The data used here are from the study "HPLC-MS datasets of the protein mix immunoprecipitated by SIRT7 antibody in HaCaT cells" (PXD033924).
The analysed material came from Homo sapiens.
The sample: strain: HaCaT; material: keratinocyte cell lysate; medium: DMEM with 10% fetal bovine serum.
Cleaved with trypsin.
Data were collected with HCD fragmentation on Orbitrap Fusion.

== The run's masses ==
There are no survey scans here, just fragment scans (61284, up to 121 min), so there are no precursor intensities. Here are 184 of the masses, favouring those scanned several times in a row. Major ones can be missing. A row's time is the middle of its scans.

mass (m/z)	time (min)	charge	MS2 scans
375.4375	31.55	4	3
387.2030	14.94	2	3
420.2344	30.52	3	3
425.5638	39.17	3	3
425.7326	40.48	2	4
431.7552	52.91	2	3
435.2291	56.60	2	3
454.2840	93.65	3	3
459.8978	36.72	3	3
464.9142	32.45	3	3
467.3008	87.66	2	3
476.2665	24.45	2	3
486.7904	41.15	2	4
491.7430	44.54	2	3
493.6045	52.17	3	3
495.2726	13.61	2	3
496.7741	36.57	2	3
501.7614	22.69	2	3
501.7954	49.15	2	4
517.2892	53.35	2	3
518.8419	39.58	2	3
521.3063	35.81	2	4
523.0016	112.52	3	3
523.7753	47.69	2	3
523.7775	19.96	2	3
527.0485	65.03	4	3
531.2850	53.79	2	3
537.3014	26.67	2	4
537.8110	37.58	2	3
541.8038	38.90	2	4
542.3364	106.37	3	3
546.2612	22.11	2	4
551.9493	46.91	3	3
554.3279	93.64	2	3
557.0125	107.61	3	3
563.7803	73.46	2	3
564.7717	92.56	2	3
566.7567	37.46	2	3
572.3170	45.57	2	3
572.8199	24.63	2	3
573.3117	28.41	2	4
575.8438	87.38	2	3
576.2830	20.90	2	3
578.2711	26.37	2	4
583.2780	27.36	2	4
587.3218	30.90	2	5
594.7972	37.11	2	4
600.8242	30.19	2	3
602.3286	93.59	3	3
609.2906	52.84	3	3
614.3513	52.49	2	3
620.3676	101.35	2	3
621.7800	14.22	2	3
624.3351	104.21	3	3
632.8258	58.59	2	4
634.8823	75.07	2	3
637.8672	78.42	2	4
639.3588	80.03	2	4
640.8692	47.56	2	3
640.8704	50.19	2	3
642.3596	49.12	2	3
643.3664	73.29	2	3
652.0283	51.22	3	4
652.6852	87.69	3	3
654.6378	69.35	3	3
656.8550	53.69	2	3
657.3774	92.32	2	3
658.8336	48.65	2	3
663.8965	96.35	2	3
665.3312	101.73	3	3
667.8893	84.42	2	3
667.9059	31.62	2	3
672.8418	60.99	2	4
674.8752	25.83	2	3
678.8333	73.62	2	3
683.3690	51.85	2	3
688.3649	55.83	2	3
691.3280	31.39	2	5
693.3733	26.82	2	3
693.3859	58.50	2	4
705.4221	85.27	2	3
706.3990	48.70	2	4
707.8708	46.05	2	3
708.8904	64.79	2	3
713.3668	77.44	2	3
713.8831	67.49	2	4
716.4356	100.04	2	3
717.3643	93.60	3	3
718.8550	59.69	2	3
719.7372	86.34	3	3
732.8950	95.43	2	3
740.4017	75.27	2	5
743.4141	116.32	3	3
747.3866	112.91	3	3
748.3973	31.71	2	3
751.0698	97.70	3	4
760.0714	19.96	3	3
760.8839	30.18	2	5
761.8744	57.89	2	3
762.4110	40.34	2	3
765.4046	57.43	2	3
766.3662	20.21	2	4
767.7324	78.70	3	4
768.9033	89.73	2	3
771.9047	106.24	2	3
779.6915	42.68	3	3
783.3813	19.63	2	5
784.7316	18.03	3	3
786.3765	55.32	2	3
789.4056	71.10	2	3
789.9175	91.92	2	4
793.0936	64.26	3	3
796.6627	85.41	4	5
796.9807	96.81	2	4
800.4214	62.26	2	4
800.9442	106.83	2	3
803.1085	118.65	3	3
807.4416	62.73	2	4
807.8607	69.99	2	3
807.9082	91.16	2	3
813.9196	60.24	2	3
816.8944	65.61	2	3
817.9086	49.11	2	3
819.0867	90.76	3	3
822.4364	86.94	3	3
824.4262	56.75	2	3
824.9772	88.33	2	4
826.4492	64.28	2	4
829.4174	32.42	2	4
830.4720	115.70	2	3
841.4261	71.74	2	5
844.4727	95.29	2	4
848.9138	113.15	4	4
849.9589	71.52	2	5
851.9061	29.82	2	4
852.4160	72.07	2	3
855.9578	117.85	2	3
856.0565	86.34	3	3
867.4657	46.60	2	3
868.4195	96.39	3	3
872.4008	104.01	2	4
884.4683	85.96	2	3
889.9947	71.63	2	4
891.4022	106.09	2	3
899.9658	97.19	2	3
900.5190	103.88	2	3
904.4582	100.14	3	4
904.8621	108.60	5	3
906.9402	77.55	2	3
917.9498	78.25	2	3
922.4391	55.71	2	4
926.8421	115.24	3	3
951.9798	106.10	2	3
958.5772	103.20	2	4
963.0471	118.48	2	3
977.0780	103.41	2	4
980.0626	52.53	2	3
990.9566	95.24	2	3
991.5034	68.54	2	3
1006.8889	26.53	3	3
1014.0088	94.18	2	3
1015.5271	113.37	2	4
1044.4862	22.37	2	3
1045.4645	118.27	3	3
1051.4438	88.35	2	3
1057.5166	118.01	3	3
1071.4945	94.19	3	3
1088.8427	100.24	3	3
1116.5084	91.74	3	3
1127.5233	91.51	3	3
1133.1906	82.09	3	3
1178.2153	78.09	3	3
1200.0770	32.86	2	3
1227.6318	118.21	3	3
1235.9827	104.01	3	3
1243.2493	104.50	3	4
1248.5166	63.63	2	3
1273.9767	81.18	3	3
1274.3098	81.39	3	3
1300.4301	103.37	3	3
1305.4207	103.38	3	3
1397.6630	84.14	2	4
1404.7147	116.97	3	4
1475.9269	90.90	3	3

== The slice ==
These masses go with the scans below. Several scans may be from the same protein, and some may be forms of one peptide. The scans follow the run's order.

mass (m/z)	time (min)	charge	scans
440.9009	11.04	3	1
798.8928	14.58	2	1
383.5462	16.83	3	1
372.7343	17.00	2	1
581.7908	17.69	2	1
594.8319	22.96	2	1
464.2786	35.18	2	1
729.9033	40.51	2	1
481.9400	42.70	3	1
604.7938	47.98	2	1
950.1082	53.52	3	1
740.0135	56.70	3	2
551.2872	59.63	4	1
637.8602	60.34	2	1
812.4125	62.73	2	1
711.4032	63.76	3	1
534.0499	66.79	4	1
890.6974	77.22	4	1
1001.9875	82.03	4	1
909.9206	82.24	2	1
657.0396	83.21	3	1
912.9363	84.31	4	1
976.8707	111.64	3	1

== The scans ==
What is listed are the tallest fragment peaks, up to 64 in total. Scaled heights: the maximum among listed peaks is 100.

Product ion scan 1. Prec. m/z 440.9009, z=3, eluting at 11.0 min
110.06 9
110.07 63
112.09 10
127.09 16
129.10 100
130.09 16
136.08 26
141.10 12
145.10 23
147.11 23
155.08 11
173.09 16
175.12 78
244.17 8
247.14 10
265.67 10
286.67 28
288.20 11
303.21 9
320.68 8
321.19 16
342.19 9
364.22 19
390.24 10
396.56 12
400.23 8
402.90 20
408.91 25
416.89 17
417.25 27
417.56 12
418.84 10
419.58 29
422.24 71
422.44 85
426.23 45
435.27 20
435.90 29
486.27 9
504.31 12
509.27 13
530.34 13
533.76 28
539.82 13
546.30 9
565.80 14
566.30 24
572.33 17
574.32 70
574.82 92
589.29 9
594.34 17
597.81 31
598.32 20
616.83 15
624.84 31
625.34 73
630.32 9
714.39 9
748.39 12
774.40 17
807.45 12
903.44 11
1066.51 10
Candidate peptides:
1. ATGQ[+0.9840]RPHHFLR, fair
2. ATGQRPHHFLR isolated at M+1, speculative
Deamidation and a 13C precursor both add about 1 Da.
Ions assigned (best match): imm. H = 110.07 | imm. R-NH3 = 112.09 | a2+ = 145.10 | b2-H2O+ = 155.08 | b2+ = 173.09 | y1+ = 175.12 | y4++ = 286.67 | y2+ = 288.20 | y3+ = 435.27 | y8++ = 546.30 | y9-NH3++ = 566.30 | y4+ = 572.33 | y9++ = 574.82 | y10++ = 625.34

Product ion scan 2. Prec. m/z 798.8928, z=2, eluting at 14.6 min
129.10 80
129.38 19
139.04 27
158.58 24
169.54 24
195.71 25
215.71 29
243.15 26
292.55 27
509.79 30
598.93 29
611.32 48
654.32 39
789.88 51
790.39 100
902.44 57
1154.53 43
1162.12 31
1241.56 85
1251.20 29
Candidate peptides:
1. KNISHDTFGTTYGR, good
Ions assigned: b2+ = 243.15 | y6+ = 654.32 | precursor-H2O++ = 789.88 | precursor-NH3++ = 790.39 | y8+ = 902.44 | y10+ = 1154.53 | y11+ = 1241.56

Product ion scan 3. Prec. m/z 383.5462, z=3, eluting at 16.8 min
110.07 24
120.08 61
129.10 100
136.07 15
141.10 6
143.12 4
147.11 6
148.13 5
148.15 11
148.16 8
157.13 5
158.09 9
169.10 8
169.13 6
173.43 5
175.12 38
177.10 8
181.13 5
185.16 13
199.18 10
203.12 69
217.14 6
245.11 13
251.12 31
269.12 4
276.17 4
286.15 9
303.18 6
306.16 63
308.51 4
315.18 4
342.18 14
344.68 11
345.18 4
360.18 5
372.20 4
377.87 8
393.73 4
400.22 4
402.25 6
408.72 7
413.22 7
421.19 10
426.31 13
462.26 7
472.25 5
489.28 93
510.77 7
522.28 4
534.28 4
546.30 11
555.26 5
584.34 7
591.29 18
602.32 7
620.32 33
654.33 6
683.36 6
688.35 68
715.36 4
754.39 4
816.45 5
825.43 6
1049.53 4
Candidate peptides:
1. KGFKPGLDMR, firm
Ions assigned: imm. F = 120.08 | y1-NH3+ = 158.09 | b2-NH3+ = 169.10 | y1+ = 175.12 | y2+ = 306.16 | y6++ = 344.68 | precursor-NH3+++ = 377.87 | y7-NH3++ = 400.22 | y7++ = 408.72 | y3+ = 421.19 | y9++ = 510.77 | y4+ = 534.28 | y5+ = 591.29 | y6+ = 688.35 | y7+ = 816.45
Looks chimeric with: VLIAAHGNSLR/3 at m/z 384.23, with y4+ = 489.28 | y5+ = 546.30 | y6+ = 683.36 | y7+ = 754.39 | y8+ = 825.43

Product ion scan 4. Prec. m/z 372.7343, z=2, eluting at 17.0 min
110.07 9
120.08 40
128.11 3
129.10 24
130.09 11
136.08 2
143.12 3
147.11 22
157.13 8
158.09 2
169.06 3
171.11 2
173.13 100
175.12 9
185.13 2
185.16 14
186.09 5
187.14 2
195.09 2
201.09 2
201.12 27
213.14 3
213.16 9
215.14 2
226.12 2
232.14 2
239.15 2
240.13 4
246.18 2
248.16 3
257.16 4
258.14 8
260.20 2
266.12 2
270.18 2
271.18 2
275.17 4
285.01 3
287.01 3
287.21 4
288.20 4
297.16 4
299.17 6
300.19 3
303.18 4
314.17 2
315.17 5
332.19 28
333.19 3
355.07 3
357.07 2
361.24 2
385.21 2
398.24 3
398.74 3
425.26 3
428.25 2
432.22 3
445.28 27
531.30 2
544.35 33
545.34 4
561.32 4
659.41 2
Candidate peptides:
1. SLVLGQK, good
Ions assigned: y1-H2O+ = 129.10 | y1-NH3+ = 130.09 | int LG-CO = 143.12 | y1+ = 147.11 | int GQ-CO = 158.09 | int LG = 171.11 | a2+ = 173.13 | int LV-CO = 185.16 | int GQ = 186.09 | b2+ = 201.12 | int LV = 213.16 | y2-H2O+ = 257.16 | y2-NH3+ = 258.14 | int VLG = 270.18 | y2+ = 275.17 | int LGQ = 299.17 | b3+ = 300.19 | y3-NH3+ = 315.17 | y3+ = 332.19 | int VLGQ = 398.24 | y4-NH3+ = 428.25 | y4+ = 445.28 | y5+ = 544.35

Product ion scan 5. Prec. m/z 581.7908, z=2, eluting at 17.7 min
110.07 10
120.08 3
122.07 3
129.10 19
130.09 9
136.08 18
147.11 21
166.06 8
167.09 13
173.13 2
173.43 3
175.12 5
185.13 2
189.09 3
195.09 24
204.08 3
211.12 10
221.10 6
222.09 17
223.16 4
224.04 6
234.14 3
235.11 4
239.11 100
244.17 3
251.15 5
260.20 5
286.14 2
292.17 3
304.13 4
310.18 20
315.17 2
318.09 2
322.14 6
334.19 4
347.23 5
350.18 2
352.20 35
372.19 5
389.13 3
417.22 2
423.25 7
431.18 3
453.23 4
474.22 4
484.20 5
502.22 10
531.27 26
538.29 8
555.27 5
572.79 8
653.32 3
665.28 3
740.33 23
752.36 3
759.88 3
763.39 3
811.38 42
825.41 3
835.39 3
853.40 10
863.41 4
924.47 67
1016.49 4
Candidate peptides:
1. THLASDDLYK, firm
Ions assigned: imm. H = 110.07 | y1-H2O+ = 129.10 | y1-NH3+ = 130.09 | imm. Y = 136.08 | y1+ = 147.11 | int LA = 185.13 | a2+ = 211.12 | b2-H2O+ = 221.10 | int HL-CO = 223.16 | b2+ = 239.11 | int HL = 251.15 | y2-H2O+ = 292.17 | y2+ = 310.18 | int SDD = 318.09 | b3-H2O+ = 334.19 | b3+ = 352.20 | int ASDD = 389.13 | int SDDL = 431.18 | y9++ = 531.27 | y4+ = 538.29 | precursor-H2O++ = 572.79 | y5+ = 653.32 | y7+ = 811.38 | a8+ = 825.41 | b8-H2O+ = 835.39 | b8+ = 853.40 | y8+ = 924.47

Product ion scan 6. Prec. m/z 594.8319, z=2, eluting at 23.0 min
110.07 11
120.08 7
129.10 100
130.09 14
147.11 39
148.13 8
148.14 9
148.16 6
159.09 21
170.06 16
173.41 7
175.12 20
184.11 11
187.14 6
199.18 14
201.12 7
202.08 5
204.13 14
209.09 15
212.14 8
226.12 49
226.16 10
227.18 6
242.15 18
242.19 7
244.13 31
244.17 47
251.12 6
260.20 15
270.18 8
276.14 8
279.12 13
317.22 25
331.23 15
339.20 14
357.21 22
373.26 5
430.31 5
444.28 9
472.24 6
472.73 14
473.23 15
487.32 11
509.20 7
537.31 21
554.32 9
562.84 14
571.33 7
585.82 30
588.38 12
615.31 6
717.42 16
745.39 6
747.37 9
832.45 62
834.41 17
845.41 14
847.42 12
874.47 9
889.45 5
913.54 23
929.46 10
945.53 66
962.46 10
Candidate peptides:
1. DKLDETGVALK, good
Ions assigned: y1-H2O+ = 129.10 | y1-NH3+ = 130.09 | y1+ = 147.11 | b2-H2O+ = 226.12 | y2-H2O+ = 242.19 | b2+ = 244.13 | y5++ = 244.17 | y2+ = 260.20 | y3+ = 331.23 | b3-H2O+ = 339.20 | b3+ = 357.21 | y4+ = 430.31 | b4+ = 472.24 | y5+ = 487.32 | y10++ = 537.31 | precursor-H2O++ = 585.82 | y6+ = 588.38 | y7+ = 717.42 | y8+ = 832.45 | b9+ = 929.46 | y9+ = 945.53

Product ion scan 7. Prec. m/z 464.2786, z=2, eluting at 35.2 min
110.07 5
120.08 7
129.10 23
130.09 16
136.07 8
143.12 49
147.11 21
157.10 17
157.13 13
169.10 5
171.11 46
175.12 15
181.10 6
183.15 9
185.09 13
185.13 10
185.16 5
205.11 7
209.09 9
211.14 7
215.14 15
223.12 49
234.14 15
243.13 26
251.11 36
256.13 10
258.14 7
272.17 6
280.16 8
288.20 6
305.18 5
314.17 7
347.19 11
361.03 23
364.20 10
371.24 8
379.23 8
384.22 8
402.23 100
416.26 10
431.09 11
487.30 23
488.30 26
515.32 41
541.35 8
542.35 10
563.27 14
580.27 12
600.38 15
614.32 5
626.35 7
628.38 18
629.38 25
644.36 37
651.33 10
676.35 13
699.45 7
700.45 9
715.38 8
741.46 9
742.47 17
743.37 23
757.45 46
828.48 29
Candidate peptides:
1. VALELPASK, firm
Ions assigned: y1-H2O+ = 129.10 | y1-NH3+ = 130.09 | a2+ = 143.12 | y1+ = 147.11 | int AL-CO = 157.13 | int PA = 169.10 | b2+ = 171.11 | int LP-CO = 183.15 | int AL = 185.13 | int LP = 211.14 | int LE-CO = 215.14 | y2+ = 234.14 | int LE = 243.13 | int PAS = 256.13 | y3+ = 305.18 | y6-NH3++ = 314.17 | y7++ = 379.23 | y4-H2O+ = 384.22 | y4+ = 402.23 | y5+ = 515.32 | y6-H2O+ = 626.35 | y6+ = 644.36 | y7+ = 757.45 | y8+ = 828.48
Looks chimeric with: SPLSGIPVR/2 at m/z 463.28, with y1+ = 175.12 | b2+ = 185.09 | y3+ = 371.24 | y5+ = 541.35 | y6+ = 628.38 | y7+ = 741.46

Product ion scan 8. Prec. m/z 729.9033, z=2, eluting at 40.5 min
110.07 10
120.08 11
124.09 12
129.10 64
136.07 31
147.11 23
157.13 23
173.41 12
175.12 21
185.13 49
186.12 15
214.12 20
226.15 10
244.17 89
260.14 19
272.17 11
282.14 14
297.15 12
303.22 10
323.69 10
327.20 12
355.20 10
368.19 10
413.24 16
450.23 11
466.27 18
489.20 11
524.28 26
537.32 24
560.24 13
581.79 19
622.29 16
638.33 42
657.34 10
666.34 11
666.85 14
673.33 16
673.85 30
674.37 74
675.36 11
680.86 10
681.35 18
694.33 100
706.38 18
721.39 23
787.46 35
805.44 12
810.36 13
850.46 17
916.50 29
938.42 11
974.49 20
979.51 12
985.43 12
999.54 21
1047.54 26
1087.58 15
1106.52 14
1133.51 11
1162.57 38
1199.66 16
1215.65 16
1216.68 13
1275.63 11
Candidate peptides:
1. KMSIQDSLALQPK, firm
Ions assigned: y1-H2O+ = 129.10 | y1+ = 147.11 | y2-H2O+ = 226.15 | y2+ = 244.17 | b2+ = 260.14 | y3-NH3+ = 355.20 | y12-NH3++ = 657.34 | precursor-NH3++ = 721.39 | b9+ = 974.49 | y9+ = 999.54 | b10+ = 1087.58 | y11+ = 1199.66 | b11+ = 1215.65

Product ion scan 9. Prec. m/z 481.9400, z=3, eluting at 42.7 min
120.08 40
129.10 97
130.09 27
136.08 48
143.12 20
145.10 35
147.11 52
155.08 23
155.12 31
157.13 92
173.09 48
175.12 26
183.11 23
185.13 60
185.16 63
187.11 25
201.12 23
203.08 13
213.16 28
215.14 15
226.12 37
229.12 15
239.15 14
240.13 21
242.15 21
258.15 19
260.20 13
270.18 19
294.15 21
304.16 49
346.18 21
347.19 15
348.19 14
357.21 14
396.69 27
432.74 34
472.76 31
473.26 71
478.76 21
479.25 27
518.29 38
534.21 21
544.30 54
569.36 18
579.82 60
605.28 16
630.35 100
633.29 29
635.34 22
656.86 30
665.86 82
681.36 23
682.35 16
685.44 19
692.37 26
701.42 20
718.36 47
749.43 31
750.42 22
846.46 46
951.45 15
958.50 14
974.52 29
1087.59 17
Candidate peptides:
1. LATALQKLEEAEK, firm
Ions assigned: y1-H2O+ = 129.10 | y1-NH3+ = 130.09 | y1+ = 147.11 | a2+ = 157.13 | b2+ = 185.13 | y2-H2O+ = 258.15 | y3+ = 347.19 | b4+ = 357.21 | y8-H2O++ = 478.76 | y8-NH3++ = 479.25 | y9++ = 544.30 | y10++ = 579.82 | y5+ = 605.28 | y11++ = 630.35 | y12-H2O++ = 656.86 | y12++ = 665.86 | y6+ = 718.36 | y7+ = 846.46 | y8+ = 974.52 | y9+ = 1087.59

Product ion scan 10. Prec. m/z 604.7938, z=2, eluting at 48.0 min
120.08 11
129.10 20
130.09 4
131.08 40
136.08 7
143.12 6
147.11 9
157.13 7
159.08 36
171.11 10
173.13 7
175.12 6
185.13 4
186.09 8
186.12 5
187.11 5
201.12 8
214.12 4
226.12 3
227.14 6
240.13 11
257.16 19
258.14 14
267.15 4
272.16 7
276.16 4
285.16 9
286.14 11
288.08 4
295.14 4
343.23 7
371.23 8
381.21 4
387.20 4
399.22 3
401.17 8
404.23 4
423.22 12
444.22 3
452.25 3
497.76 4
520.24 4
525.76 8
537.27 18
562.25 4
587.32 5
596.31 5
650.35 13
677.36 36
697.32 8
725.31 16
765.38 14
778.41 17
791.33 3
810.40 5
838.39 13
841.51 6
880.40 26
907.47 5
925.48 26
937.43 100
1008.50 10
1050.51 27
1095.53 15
Candidate peptides:
1. SALGDDINFEK, firm
Ions assigned: imm. F = 120.08 | y1-H2O+ = 129.10 | y1-NH3+ = 130.09 | a2+ = 131.08 | int LG-CO = 143.12 | y1+ = 147.11 | int AL-CO = 157.13 | b2+ = 159.08 | int LG = 171.11 | int AL = 185.13 | y2-H2O+ = 258.14 | b3+ = 272.16 | y2+ = 276.16 | int LGD = 286.14 | int GDD = 288.08 | int LGDD = 401.17 | y3+ = 423.22 | y4-NH3+ = 520.24 | y9++ = 525.76 | y4+ = 537.27 | y5+ = 650.35 | y6+ = 765.38 | y7+ = 880.40 | y8+ = 937.43 | y9+ = 1050.51
Looks chimeric with: AGGVFTPGAAFSK/2 at m/z 605.32, with b3+ = 186.09 | b4+ = 285.16 | y3+ = 381.21 | y4+ = 452.25 | y7+ = 677.36 | y8+ = 778.41 | y9+ = 925.48

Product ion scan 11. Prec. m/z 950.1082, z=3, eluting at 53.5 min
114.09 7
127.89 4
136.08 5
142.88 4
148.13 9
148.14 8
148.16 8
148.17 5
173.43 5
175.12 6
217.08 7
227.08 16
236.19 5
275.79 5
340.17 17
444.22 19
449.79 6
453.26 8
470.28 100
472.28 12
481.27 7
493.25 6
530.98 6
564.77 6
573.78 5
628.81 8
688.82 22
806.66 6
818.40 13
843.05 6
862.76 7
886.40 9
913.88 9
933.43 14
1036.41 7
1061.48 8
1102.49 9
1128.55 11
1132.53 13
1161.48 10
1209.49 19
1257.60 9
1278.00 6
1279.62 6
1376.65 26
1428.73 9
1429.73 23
Candidate peptides:
1. SEPVKEESSELEQPFAQDTSSVGPDR, good
Ions assigned: y1+ = 175.12 | b2+ = 217.08 | y4+ = 444.22 | y13++ = 688.82 | y8+ = 818.40 | b8+ = 886.40 | y9+ = 933.43 | y10+ = 1061.48 | b10+ = 1102.49 | y11+ = 1132.53 | y13+ = 1376.65

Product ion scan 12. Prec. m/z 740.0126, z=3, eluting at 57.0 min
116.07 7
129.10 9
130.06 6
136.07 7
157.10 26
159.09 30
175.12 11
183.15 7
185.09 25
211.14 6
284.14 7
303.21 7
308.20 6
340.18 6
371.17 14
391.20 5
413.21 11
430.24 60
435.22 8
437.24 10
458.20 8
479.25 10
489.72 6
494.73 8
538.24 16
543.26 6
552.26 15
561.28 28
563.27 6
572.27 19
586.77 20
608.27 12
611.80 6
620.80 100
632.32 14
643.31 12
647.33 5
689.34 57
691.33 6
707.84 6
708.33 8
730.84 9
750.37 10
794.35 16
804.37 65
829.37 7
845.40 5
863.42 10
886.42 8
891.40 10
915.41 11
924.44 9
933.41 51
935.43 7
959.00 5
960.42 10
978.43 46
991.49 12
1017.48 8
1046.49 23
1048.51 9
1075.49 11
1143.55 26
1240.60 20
Candidate peptides:
1. SPWSNKYDPPLEDGAMPSAR, firm
Ions assigned: imm. Y = 136.07 | a2+ = 157.10 | imm. W = 159.09 | y1+ = 175.12 | int PL-CO = 183.15 | b2+ = 185.09 | int PL = 211.14 | int PW = 284.14 | int PPL = 308.20 | int PLE = 340.18 | b3+ = 371.17 | y4-NH3+ = 413.21 | y4+ = 430.24 | int PPLE = 437.24 | b4+ = 458.20 | b8++ = 489.72 | b9++ = 538.24 | int PPLED = 552.26 | y5+ = 561.28 | y11-H2O++ = 563.27 | y11++ = 572.27 | b10++ = 586.77 | y12-H2O++ = 611.80 | y12++ = 620.80 | y6+ = 632.32 | b11++ = 643.31 | y7+ = 689.34 | b12++ = 707.84 | b12++ 13C = 708.33 | y8+ = 804.37 | b15++ = 829.37 | b7-H2O+ = 845.40 | y17++ = 924.44 | y9+ = 933.41 | b8-H2O+ = 960.42 | b8+ = 978.43 | y18++ = 1017.48 | y10+ = 1046.49 | b9+ = 1075.49 | y11+ = 1143.55 | y12+ = 1240.60

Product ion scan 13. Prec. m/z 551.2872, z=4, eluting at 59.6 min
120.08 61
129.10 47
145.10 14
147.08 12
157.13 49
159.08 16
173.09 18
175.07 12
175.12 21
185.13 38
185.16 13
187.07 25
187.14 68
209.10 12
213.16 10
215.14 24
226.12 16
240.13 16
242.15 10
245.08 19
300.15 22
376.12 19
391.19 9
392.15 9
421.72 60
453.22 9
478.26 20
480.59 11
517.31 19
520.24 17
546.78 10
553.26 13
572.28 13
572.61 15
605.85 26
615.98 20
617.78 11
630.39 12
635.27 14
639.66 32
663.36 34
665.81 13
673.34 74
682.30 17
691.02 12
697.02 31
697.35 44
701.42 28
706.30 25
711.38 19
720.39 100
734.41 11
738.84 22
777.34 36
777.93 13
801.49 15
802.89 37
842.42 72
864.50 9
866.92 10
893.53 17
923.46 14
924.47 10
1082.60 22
Candidate peptides:
1. LATALQKLEEAEKAADESER, firm
Ions assigned: a2+ = 157.13 | y1+ = 175.12 | b2+ = 185.13 | y3+ = 391.19 | y8++ = 453.22 | y4+ = 520.24 | precursor-H2O++++ = 546.78 | y10++ = 553.26 | y16+++ = 615.98 | y11++ = 617.78 | y5+ = 635.27 | y17+++ = 639.66 | y18+++ = 673.34 | y12++ = 682.30 | y19+++ = 697.02 | y19+++ 13C = 697.35 | y6+ = 706.30 | y13++ = 738.84 | y7+ = 777.34 | y14++ = 802.89 | y15++ = 866.92 | y16++ = 923.46

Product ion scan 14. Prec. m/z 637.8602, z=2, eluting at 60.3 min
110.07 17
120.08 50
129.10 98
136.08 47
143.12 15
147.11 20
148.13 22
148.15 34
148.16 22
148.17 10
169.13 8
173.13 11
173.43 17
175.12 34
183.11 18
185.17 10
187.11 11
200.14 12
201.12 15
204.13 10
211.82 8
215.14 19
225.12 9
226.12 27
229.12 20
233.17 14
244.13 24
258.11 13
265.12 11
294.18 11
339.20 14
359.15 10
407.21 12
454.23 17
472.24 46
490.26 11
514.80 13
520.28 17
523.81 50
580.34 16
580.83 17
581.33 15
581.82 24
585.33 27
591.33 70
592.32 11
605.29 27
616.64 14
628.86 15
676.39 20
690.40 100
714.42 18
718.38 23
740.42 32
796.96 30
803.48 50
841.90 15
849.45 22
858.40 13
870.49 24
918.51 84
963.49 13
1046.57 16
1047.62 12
Candidate peptides:
1. LDKDIVALMTR, firm
Ions assigned: y1+ = 175.12 | a2+ = 201.12 | b2+ = 229.12 | b3-H2O+ = 339.20 | y3+ = 407.21 | b4-H2O+ = 454.23 | b4+ = 472.24 | y9-H2O++ = 514.80 | y4+ = 520.28 | y9++ = 523.81 | y10++ = 581.33 | b5+ = 585.33 | y5+ = 591.33 | precursor-H2O++ = 628.86 | y6+ = 690.40 | y7+ = 803.48 | y8+ = 918.51

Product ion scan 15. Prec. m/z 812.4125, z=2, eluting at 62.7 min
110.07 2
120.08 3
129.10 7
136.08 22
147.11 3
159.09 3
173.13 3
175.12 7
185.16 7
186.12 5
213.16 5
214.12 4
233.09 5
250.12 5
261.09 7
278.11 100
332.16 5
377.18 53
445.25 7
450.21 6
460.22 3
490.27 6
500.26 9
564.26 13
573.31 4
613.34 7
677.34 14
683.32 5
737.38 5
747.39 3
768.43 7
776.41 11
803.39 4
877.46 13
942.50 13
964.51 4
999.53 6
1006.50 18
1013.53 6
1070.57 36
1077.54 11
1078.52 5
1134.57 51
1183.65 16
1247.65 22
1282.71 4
Candidate peptides:
1. YNVLGAETVLNQM[+15.9949]R, firm
Ions assigned: imm. Y = 136.08 | y1+ = 175.12 | int VL-CO = 185.16 | int NV-CO = 186.12 | int VL = 213.16 | int NV = 214.12 | a2+ = 250.12 | b2-NH3+ = 261.09 | b2+ = 278.11 | b3+ = 377.18 | y3+ = 450.21 | b4+ = 490.27 | y4-CH4SO+ = 500.26 | y4+ = 564.26 | y5-CH4SO+ = 613.34 | y5+ = 677.34 | y6+ = 776.41 | y7+ = 877.46 | y8-CH4SO+ = 942.50 | y8+ = 1006.50 | y10-CH4SO+ = 1070.57 | y9+ = 1077.54 | y10+ = 1134.57 | y11-CH4SO+ = 1183.65 | y11+ = 1247.65 | y12-CH4SO+ = 1282.71

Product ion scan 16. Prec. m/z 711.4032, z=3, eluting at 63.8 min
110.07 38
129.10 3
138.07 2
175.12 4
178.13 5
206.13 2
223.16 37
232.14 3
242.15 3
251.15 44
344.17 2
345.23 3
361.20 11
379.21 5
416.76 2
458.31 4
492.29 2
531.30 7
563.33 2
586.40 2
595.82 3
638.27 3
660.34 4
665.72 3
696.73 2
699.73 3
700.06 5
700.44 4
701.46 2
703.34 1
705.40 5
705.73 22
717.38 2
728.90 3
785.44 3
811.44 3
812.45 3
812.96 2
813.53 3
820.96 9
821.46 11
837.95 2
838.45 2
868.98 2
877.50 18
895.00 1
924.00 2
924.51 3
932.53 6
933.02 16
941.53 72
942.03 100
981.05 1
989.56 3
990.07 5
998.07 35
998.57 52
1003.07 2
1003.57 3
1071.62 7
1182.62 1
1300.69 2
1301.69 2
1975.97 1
Candidate peptides:
1. HLQLAIRNDEELNKLLGR, firm
Ions assigned: imm. H = 110.07 | y1+ = 175.12 | a2+ = 223.16 | y2+ = 232.14 | int LQ = 242.15 | b2+ = 251.15 | y3+ = 345.23 | b3-H2O+ = 361.20 | b3+ = 379.21 | b7++ = 416.76 | y4+ = 458.31 | b4+ = 492.29 | b9++ = 531.30 | b5+ = 563.33 | y5+ = 586.40 | b10++ = 595.82 | b11++ = 660.34 | y17+++ = 665.72 | y6+ = 700.44 | precursor-H2O+++ = 705.40 | precursor-NH3+++ = 705.73 | y12++ = 728.90 | y13++ = 785.44 | y14-NH3++ = 812.45 | y7+ = 813.53 | y14++ = 820.96 | y14++ 13C = 821.46 | b14++ = 837.95 | b14++ 13C = 838.45 | y15-NH3++ = 868.98 | y15++ = 877.50 | y16-H2O++ = 932.53 | y16-NH3++ = 933.02 | y16++ = 941.53 | b16-H2O++ = 942.03 | y17-NH3++ = 989.56 | y17-NH3++ 13C = 990.07 | y17++ = 998.07 | y17++ 13C = 998.57 | y9+ = 1071.62 | y11+ = 1300.69 | y11+ 13C = 1301.69

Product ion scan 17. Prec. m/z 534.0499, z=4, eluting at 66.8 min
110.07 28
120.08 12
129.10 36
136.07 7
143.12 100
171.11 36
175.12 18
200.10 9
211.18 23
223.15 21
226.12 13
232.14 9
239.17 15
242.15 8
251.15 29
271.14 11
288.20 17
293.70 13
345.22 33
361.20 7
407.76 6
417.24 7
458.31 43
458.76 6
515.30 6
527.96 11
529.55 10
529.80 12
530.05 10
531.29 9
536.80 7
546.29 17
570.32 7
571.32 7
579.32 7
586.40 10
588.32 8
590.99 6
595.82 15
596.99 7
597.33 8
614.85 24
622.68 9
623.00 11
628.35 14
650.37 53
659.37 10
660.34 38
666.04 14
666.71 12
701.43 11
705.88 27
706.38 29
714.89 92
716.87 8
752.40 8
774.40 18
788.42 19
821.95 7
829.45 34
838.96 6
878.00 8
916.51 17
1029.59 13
Relative to scan 16, the neutral mass is about 0.98 Da heavier. The peaks in common include scan 16's b9++, b10++, b11++, y1+, y2+, y3+, y4+ and y5+. Moved by the same mass, divided by the ion's charge: scan 16's y6+ to 701.43, y15++ to 878.00, y17+++ to 666.04.
Candidate peptides:
1. HLQLAIRNDEELN[+0.9840]KLLGR, firm
Ions assigned: imm. H = 110.07 | y1+ = 175.12 | a2+ = 223.15 | y2+ = 232.14 | b2+ = 251.15 | y5++ = 293.70 | y3+ = 345.22 | b3-H2O+ = 361.20 | y7++ = 407.76 | y4+ = 458.31 | precursor-H2O++++ = 529.55 | precursor-NH3++++ = 529.80 | precursor-NH3++++ 13C = 530.05 | b9++ = 531.29 | y9++ = 536.80 | y5+ = 586.40 | b10++ = 595.82 | b15+++ = 596.99 | b15+++ 13C = 597.33 | y16+++ = 628.35 | b11++ = 660.34 | y17+++ = 666.04 | y6+ = 701.43 | b12++ = 716.87 | b13++ = 774.40 | y15++ = 878.00

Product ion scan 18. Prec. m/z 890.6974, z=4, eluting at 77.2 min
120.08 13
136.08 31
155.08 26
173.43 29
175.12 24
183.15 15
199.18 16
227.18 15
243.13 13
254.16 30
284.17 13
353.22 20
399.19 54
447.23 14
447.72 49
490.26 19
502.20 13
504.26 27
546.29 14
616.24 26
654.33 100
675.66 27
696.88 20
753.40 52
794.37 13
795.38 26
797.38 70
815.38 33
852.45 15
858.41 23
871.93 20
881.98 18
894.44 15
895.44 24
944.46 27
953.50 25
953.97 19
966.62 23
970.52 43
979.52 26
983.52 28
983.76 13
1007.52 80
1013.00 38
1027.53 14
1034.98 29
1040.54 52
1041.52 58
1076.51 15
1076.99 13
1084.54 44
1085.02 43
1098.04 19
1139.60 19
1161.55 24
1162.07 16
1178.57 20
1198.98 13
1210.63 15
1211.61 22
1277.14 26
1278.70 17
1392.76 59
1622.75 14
Candidate peptides:
1. RPHDYQPLPGMSENPSVYVPGVVSTVVPDSAHK, good
Ions assigned: imm. Y = 136.08 | int PG = 155.08 | b2+ = 254.16 | y2+ = 284.17 | int VPGV = 353.22 | b6++ = 399.19 | int PSVY = 447.23 | b7++ = 447.72 | int PGMSE = 502.20 | b8++ = 504.26 | int PSVYV = 546.29 | int PGMSEN = 616.24 | y6+ = 654.33 | y14++ = 696.88 | y7+ = 753.40 | b6+ = 797.38 | y8+ = 852.45 | b17-H2O++ = 944.46 | y9+ = 953.50 | a8+ = 979.52 | b8+ = 1007.52 | b18++ = 1034.98 | y10+ = 1040.54 | y11+ = 1139.60 | b21++ = 1161.55 | y25++ = 1277.14 | y14+ = 1392.76 | b14+ = 1622.75

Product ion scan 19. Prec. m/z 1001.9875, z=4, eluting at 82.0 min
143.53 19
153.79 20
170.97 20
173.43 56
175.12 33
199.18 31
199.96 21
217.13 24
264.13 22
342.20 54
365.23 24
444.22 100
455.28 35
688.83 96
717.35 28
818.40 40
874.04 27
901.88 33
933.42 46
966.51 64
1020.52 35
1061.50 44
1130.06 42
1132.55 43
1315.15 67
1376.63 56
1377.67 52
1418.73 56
Relative to scan 11, this peptide measures about 1156.62 Da heavier. Shared peaks include that scan's y1+, y4+, y8+, y9+, y10+, y13+ and y13++.
Candidate peptides:
1. ILDILGETC[+71.0371]KSEPVKEESSELEQPFAQDTSSVGPDR, good
Ions assigned: y1+ = 175.12 | a2+ = 199.18 | b3+ = 342.20 | y4+ = 444.22 | b4+ = 455.28 | y13++ = 688.83 | y7+ = 717.35 | y8+ = 818.40 | y9+ = 933.42 | y10+ = 1061.50 | b20++ = 1130.06 | b23++ = 1315.15 | y13+ = 1376.63

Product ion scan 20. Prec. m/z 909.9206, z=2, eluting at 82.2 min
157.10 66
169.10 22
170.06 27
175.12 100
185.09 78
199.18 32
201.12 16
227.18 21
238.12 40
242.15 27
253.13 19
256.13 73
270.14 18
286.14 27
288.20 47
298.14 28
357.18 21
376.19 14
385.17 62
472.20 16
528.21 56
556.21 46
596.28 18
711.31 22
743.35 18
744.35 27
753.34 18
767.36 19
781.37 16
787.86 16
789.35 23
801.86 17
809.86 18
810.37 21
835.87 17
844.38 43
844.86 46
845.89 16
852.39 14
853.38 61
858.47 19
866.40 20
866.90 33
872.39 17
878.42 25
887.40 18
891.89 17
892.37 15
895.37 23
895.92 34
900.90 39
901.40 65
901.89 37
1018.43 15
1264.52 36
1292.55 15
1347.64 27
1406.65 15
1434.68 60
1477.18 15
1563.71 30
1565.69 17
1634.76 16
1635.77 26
Candidate peptides: none found

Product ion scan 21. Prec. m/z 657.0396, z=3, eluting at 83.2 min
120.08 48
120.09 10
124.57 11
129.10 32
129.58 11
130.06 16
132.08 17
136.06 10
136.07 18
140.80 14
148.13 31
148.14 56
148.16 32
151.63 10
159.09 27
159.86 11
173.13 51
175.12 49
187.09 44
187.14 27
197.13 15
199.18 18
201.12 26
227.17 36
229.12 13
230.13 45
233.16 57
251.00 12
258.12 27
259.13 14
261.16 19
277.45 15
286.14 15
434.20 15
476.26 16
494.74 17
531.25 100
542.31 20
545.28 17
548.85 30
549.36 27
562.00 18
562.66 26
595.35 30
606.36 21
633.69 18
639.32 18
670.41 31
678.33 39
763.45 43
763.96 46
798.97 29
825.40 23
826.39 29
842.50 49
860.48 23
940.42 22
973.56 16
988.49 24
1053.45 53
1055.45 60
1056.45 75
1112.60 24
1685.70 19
Candidate peptides:
1. ADVSAWKDLFVPRPVLR, good
Ions assigned: imm. F = 120.08 | imm. W = 159.09 | y1+ = 175.12 | b3+ = 286.14 | y9++ = 548.85 | y10++ = 606.36 | y11++ = 670.41 | y12++ = 763.45 | y12++ 13C = 763.96 | y13++ = 798.97 | y14++ = 842.50

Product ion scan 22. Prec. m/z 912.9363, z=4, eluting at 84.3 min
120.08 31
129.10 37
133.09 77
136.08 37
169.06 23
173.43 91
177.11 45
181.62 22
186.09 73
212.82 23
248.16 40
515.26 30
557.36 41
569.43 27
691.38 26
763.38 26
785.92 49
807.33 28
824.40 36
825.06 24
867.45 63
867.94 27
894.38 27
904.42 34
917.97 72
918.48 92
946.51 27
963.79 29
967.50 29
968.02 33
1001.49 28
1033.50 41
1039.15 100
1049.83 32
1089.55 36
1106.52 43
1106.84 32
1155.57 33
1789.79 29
Candidate peptides:
1. ANFSLPEKC[+71.0371]DYMDEVTYGELEKEEAQPIVTK isolated at M+1, good
Ions assigned: imm. F = 120.08 | y1-H2O+ = 129.10 | imm. Y = 136.08 | b2-NH3+ = 169.06 | b2+ = 186.09 | y2+ = 248.16 | b5-H2O+ = 515.26 | y5+ = 557.36 | y14++ = 785.92 | int PEKC[+71.0371]DY = 807.33 | y15++ = 867.45 | y16++ = 917.97 | y16++ 13C = 918.48 | y24+++ = 963.79 | y17++ = 967.50 | y26+++ = 1039.15 | y19++ = 1089.55

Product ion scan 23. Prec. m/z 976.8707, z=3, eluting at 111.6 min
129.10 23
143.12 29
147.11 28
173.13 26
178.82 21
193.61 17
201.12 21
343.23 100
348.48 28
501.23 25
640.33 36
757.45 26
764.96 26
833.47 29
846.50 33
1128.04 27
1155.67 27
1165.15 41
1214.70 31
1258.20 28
Candidate peptides: no confident match

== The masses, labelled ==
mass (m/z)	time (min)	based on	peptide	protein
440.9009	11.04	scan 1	ATGQ[+0.9840]RPHHFLR (uncertain)	WARS1
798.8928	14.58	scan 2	KNISHDTFGTTYGR	RPF2
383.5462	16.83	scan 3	KGFKPGLDMR	PPFIBP1
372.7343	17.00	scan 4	SLVLGQK	MACROH2A2
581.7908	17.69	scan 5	THLASDDLYK	RPF2
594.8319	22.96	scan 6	DKLDETGVALK	TOP2B
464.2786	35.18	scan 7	VALELPASK	URB1
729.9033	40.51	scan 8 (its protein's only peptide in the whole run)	KMSIQDSLALQPK	PHLDB2 (rests on one peptide)
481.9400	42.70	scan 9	LATALQKLEEAEK	TPM3 (or a close relative)
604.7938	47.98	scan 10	SALGDDINFEK	SRFBP1
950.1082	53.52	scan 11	SEPVKEESSELEQPFAQDTSSVGPDR	SAFB2 (or a close relative)
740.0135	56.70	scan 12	SPWSNKYDPPLEDGAMPSAR	CAPZB
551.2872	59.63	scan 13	LATALQKLEEAEKAADESER	TPM3 (or a close relative)
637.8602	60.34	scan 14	LDKDIVALMTR	TOP2B
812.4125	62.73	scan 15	YNVLGAETVLNQM[+15.9949]R	HNRNPUL2
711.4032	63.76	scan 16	HLQLAIRNDEELNKLLGR	H2AC4 (or a close relative)
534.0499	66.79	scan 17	HLQLAIRNDEELN[+0.9840]KLLGR	H2AC4 (or a close relative)
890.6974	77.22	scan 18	RPHDYQPLPGMSENPSVYVPGVVSTVVPDSAHK	U2AF2
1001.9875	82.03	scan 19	ILDILGETC[+71.0371]KSEPVKEESSELEQPFAQDTSSVGPDR	SAFB2 (or a close relative)
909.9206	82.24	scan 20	unknown	-
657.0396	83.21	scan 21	ADVSAWKDLFVPRPVLR	DDX24
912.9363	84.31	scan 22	ANFSLPEKC[+71.0371]DYMDEVTYGELEKEEAQPIVTK isolated at M+1	HNRNPUL2
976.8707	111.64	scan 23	unknown	-

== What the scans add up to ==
- Scans 2 and 5: 2 peptides of Ribosome production factor 2 homolog (RPF2, Q9H7B2). These scans cover residues 228-237 and 252-265 of its 306 residues.
- Scans 6 and 14: 2 peptides of DNA topoisomerase 2-beta (TOP2B, Q02880). These scans cover residues 252-262 and 298-308 of its 1626 residues.
- Scans 9 and 13: 2 peptides of Isoform 2 of Tropomyosin alpha-3 chain (TPM3, P06753-2). These scans cover residues 70-89 of its 248 residues. Each could also come from a close relative.
- Scans 11 and 19: 2 peptides of Scaffold attachment factor B2 (SAFB2, Q14151). These scans cover residues 216-251 of its 953 residues. Each could also come from a close relative.
- Scans 15 and 22: 2 peptides of Heterogeneous nuclear ribonucleoprotein U-like protein 2 (HNRNPUL2, Q1KMD3). These scans cover residues 481-494 and 594-624 of its 747 residues.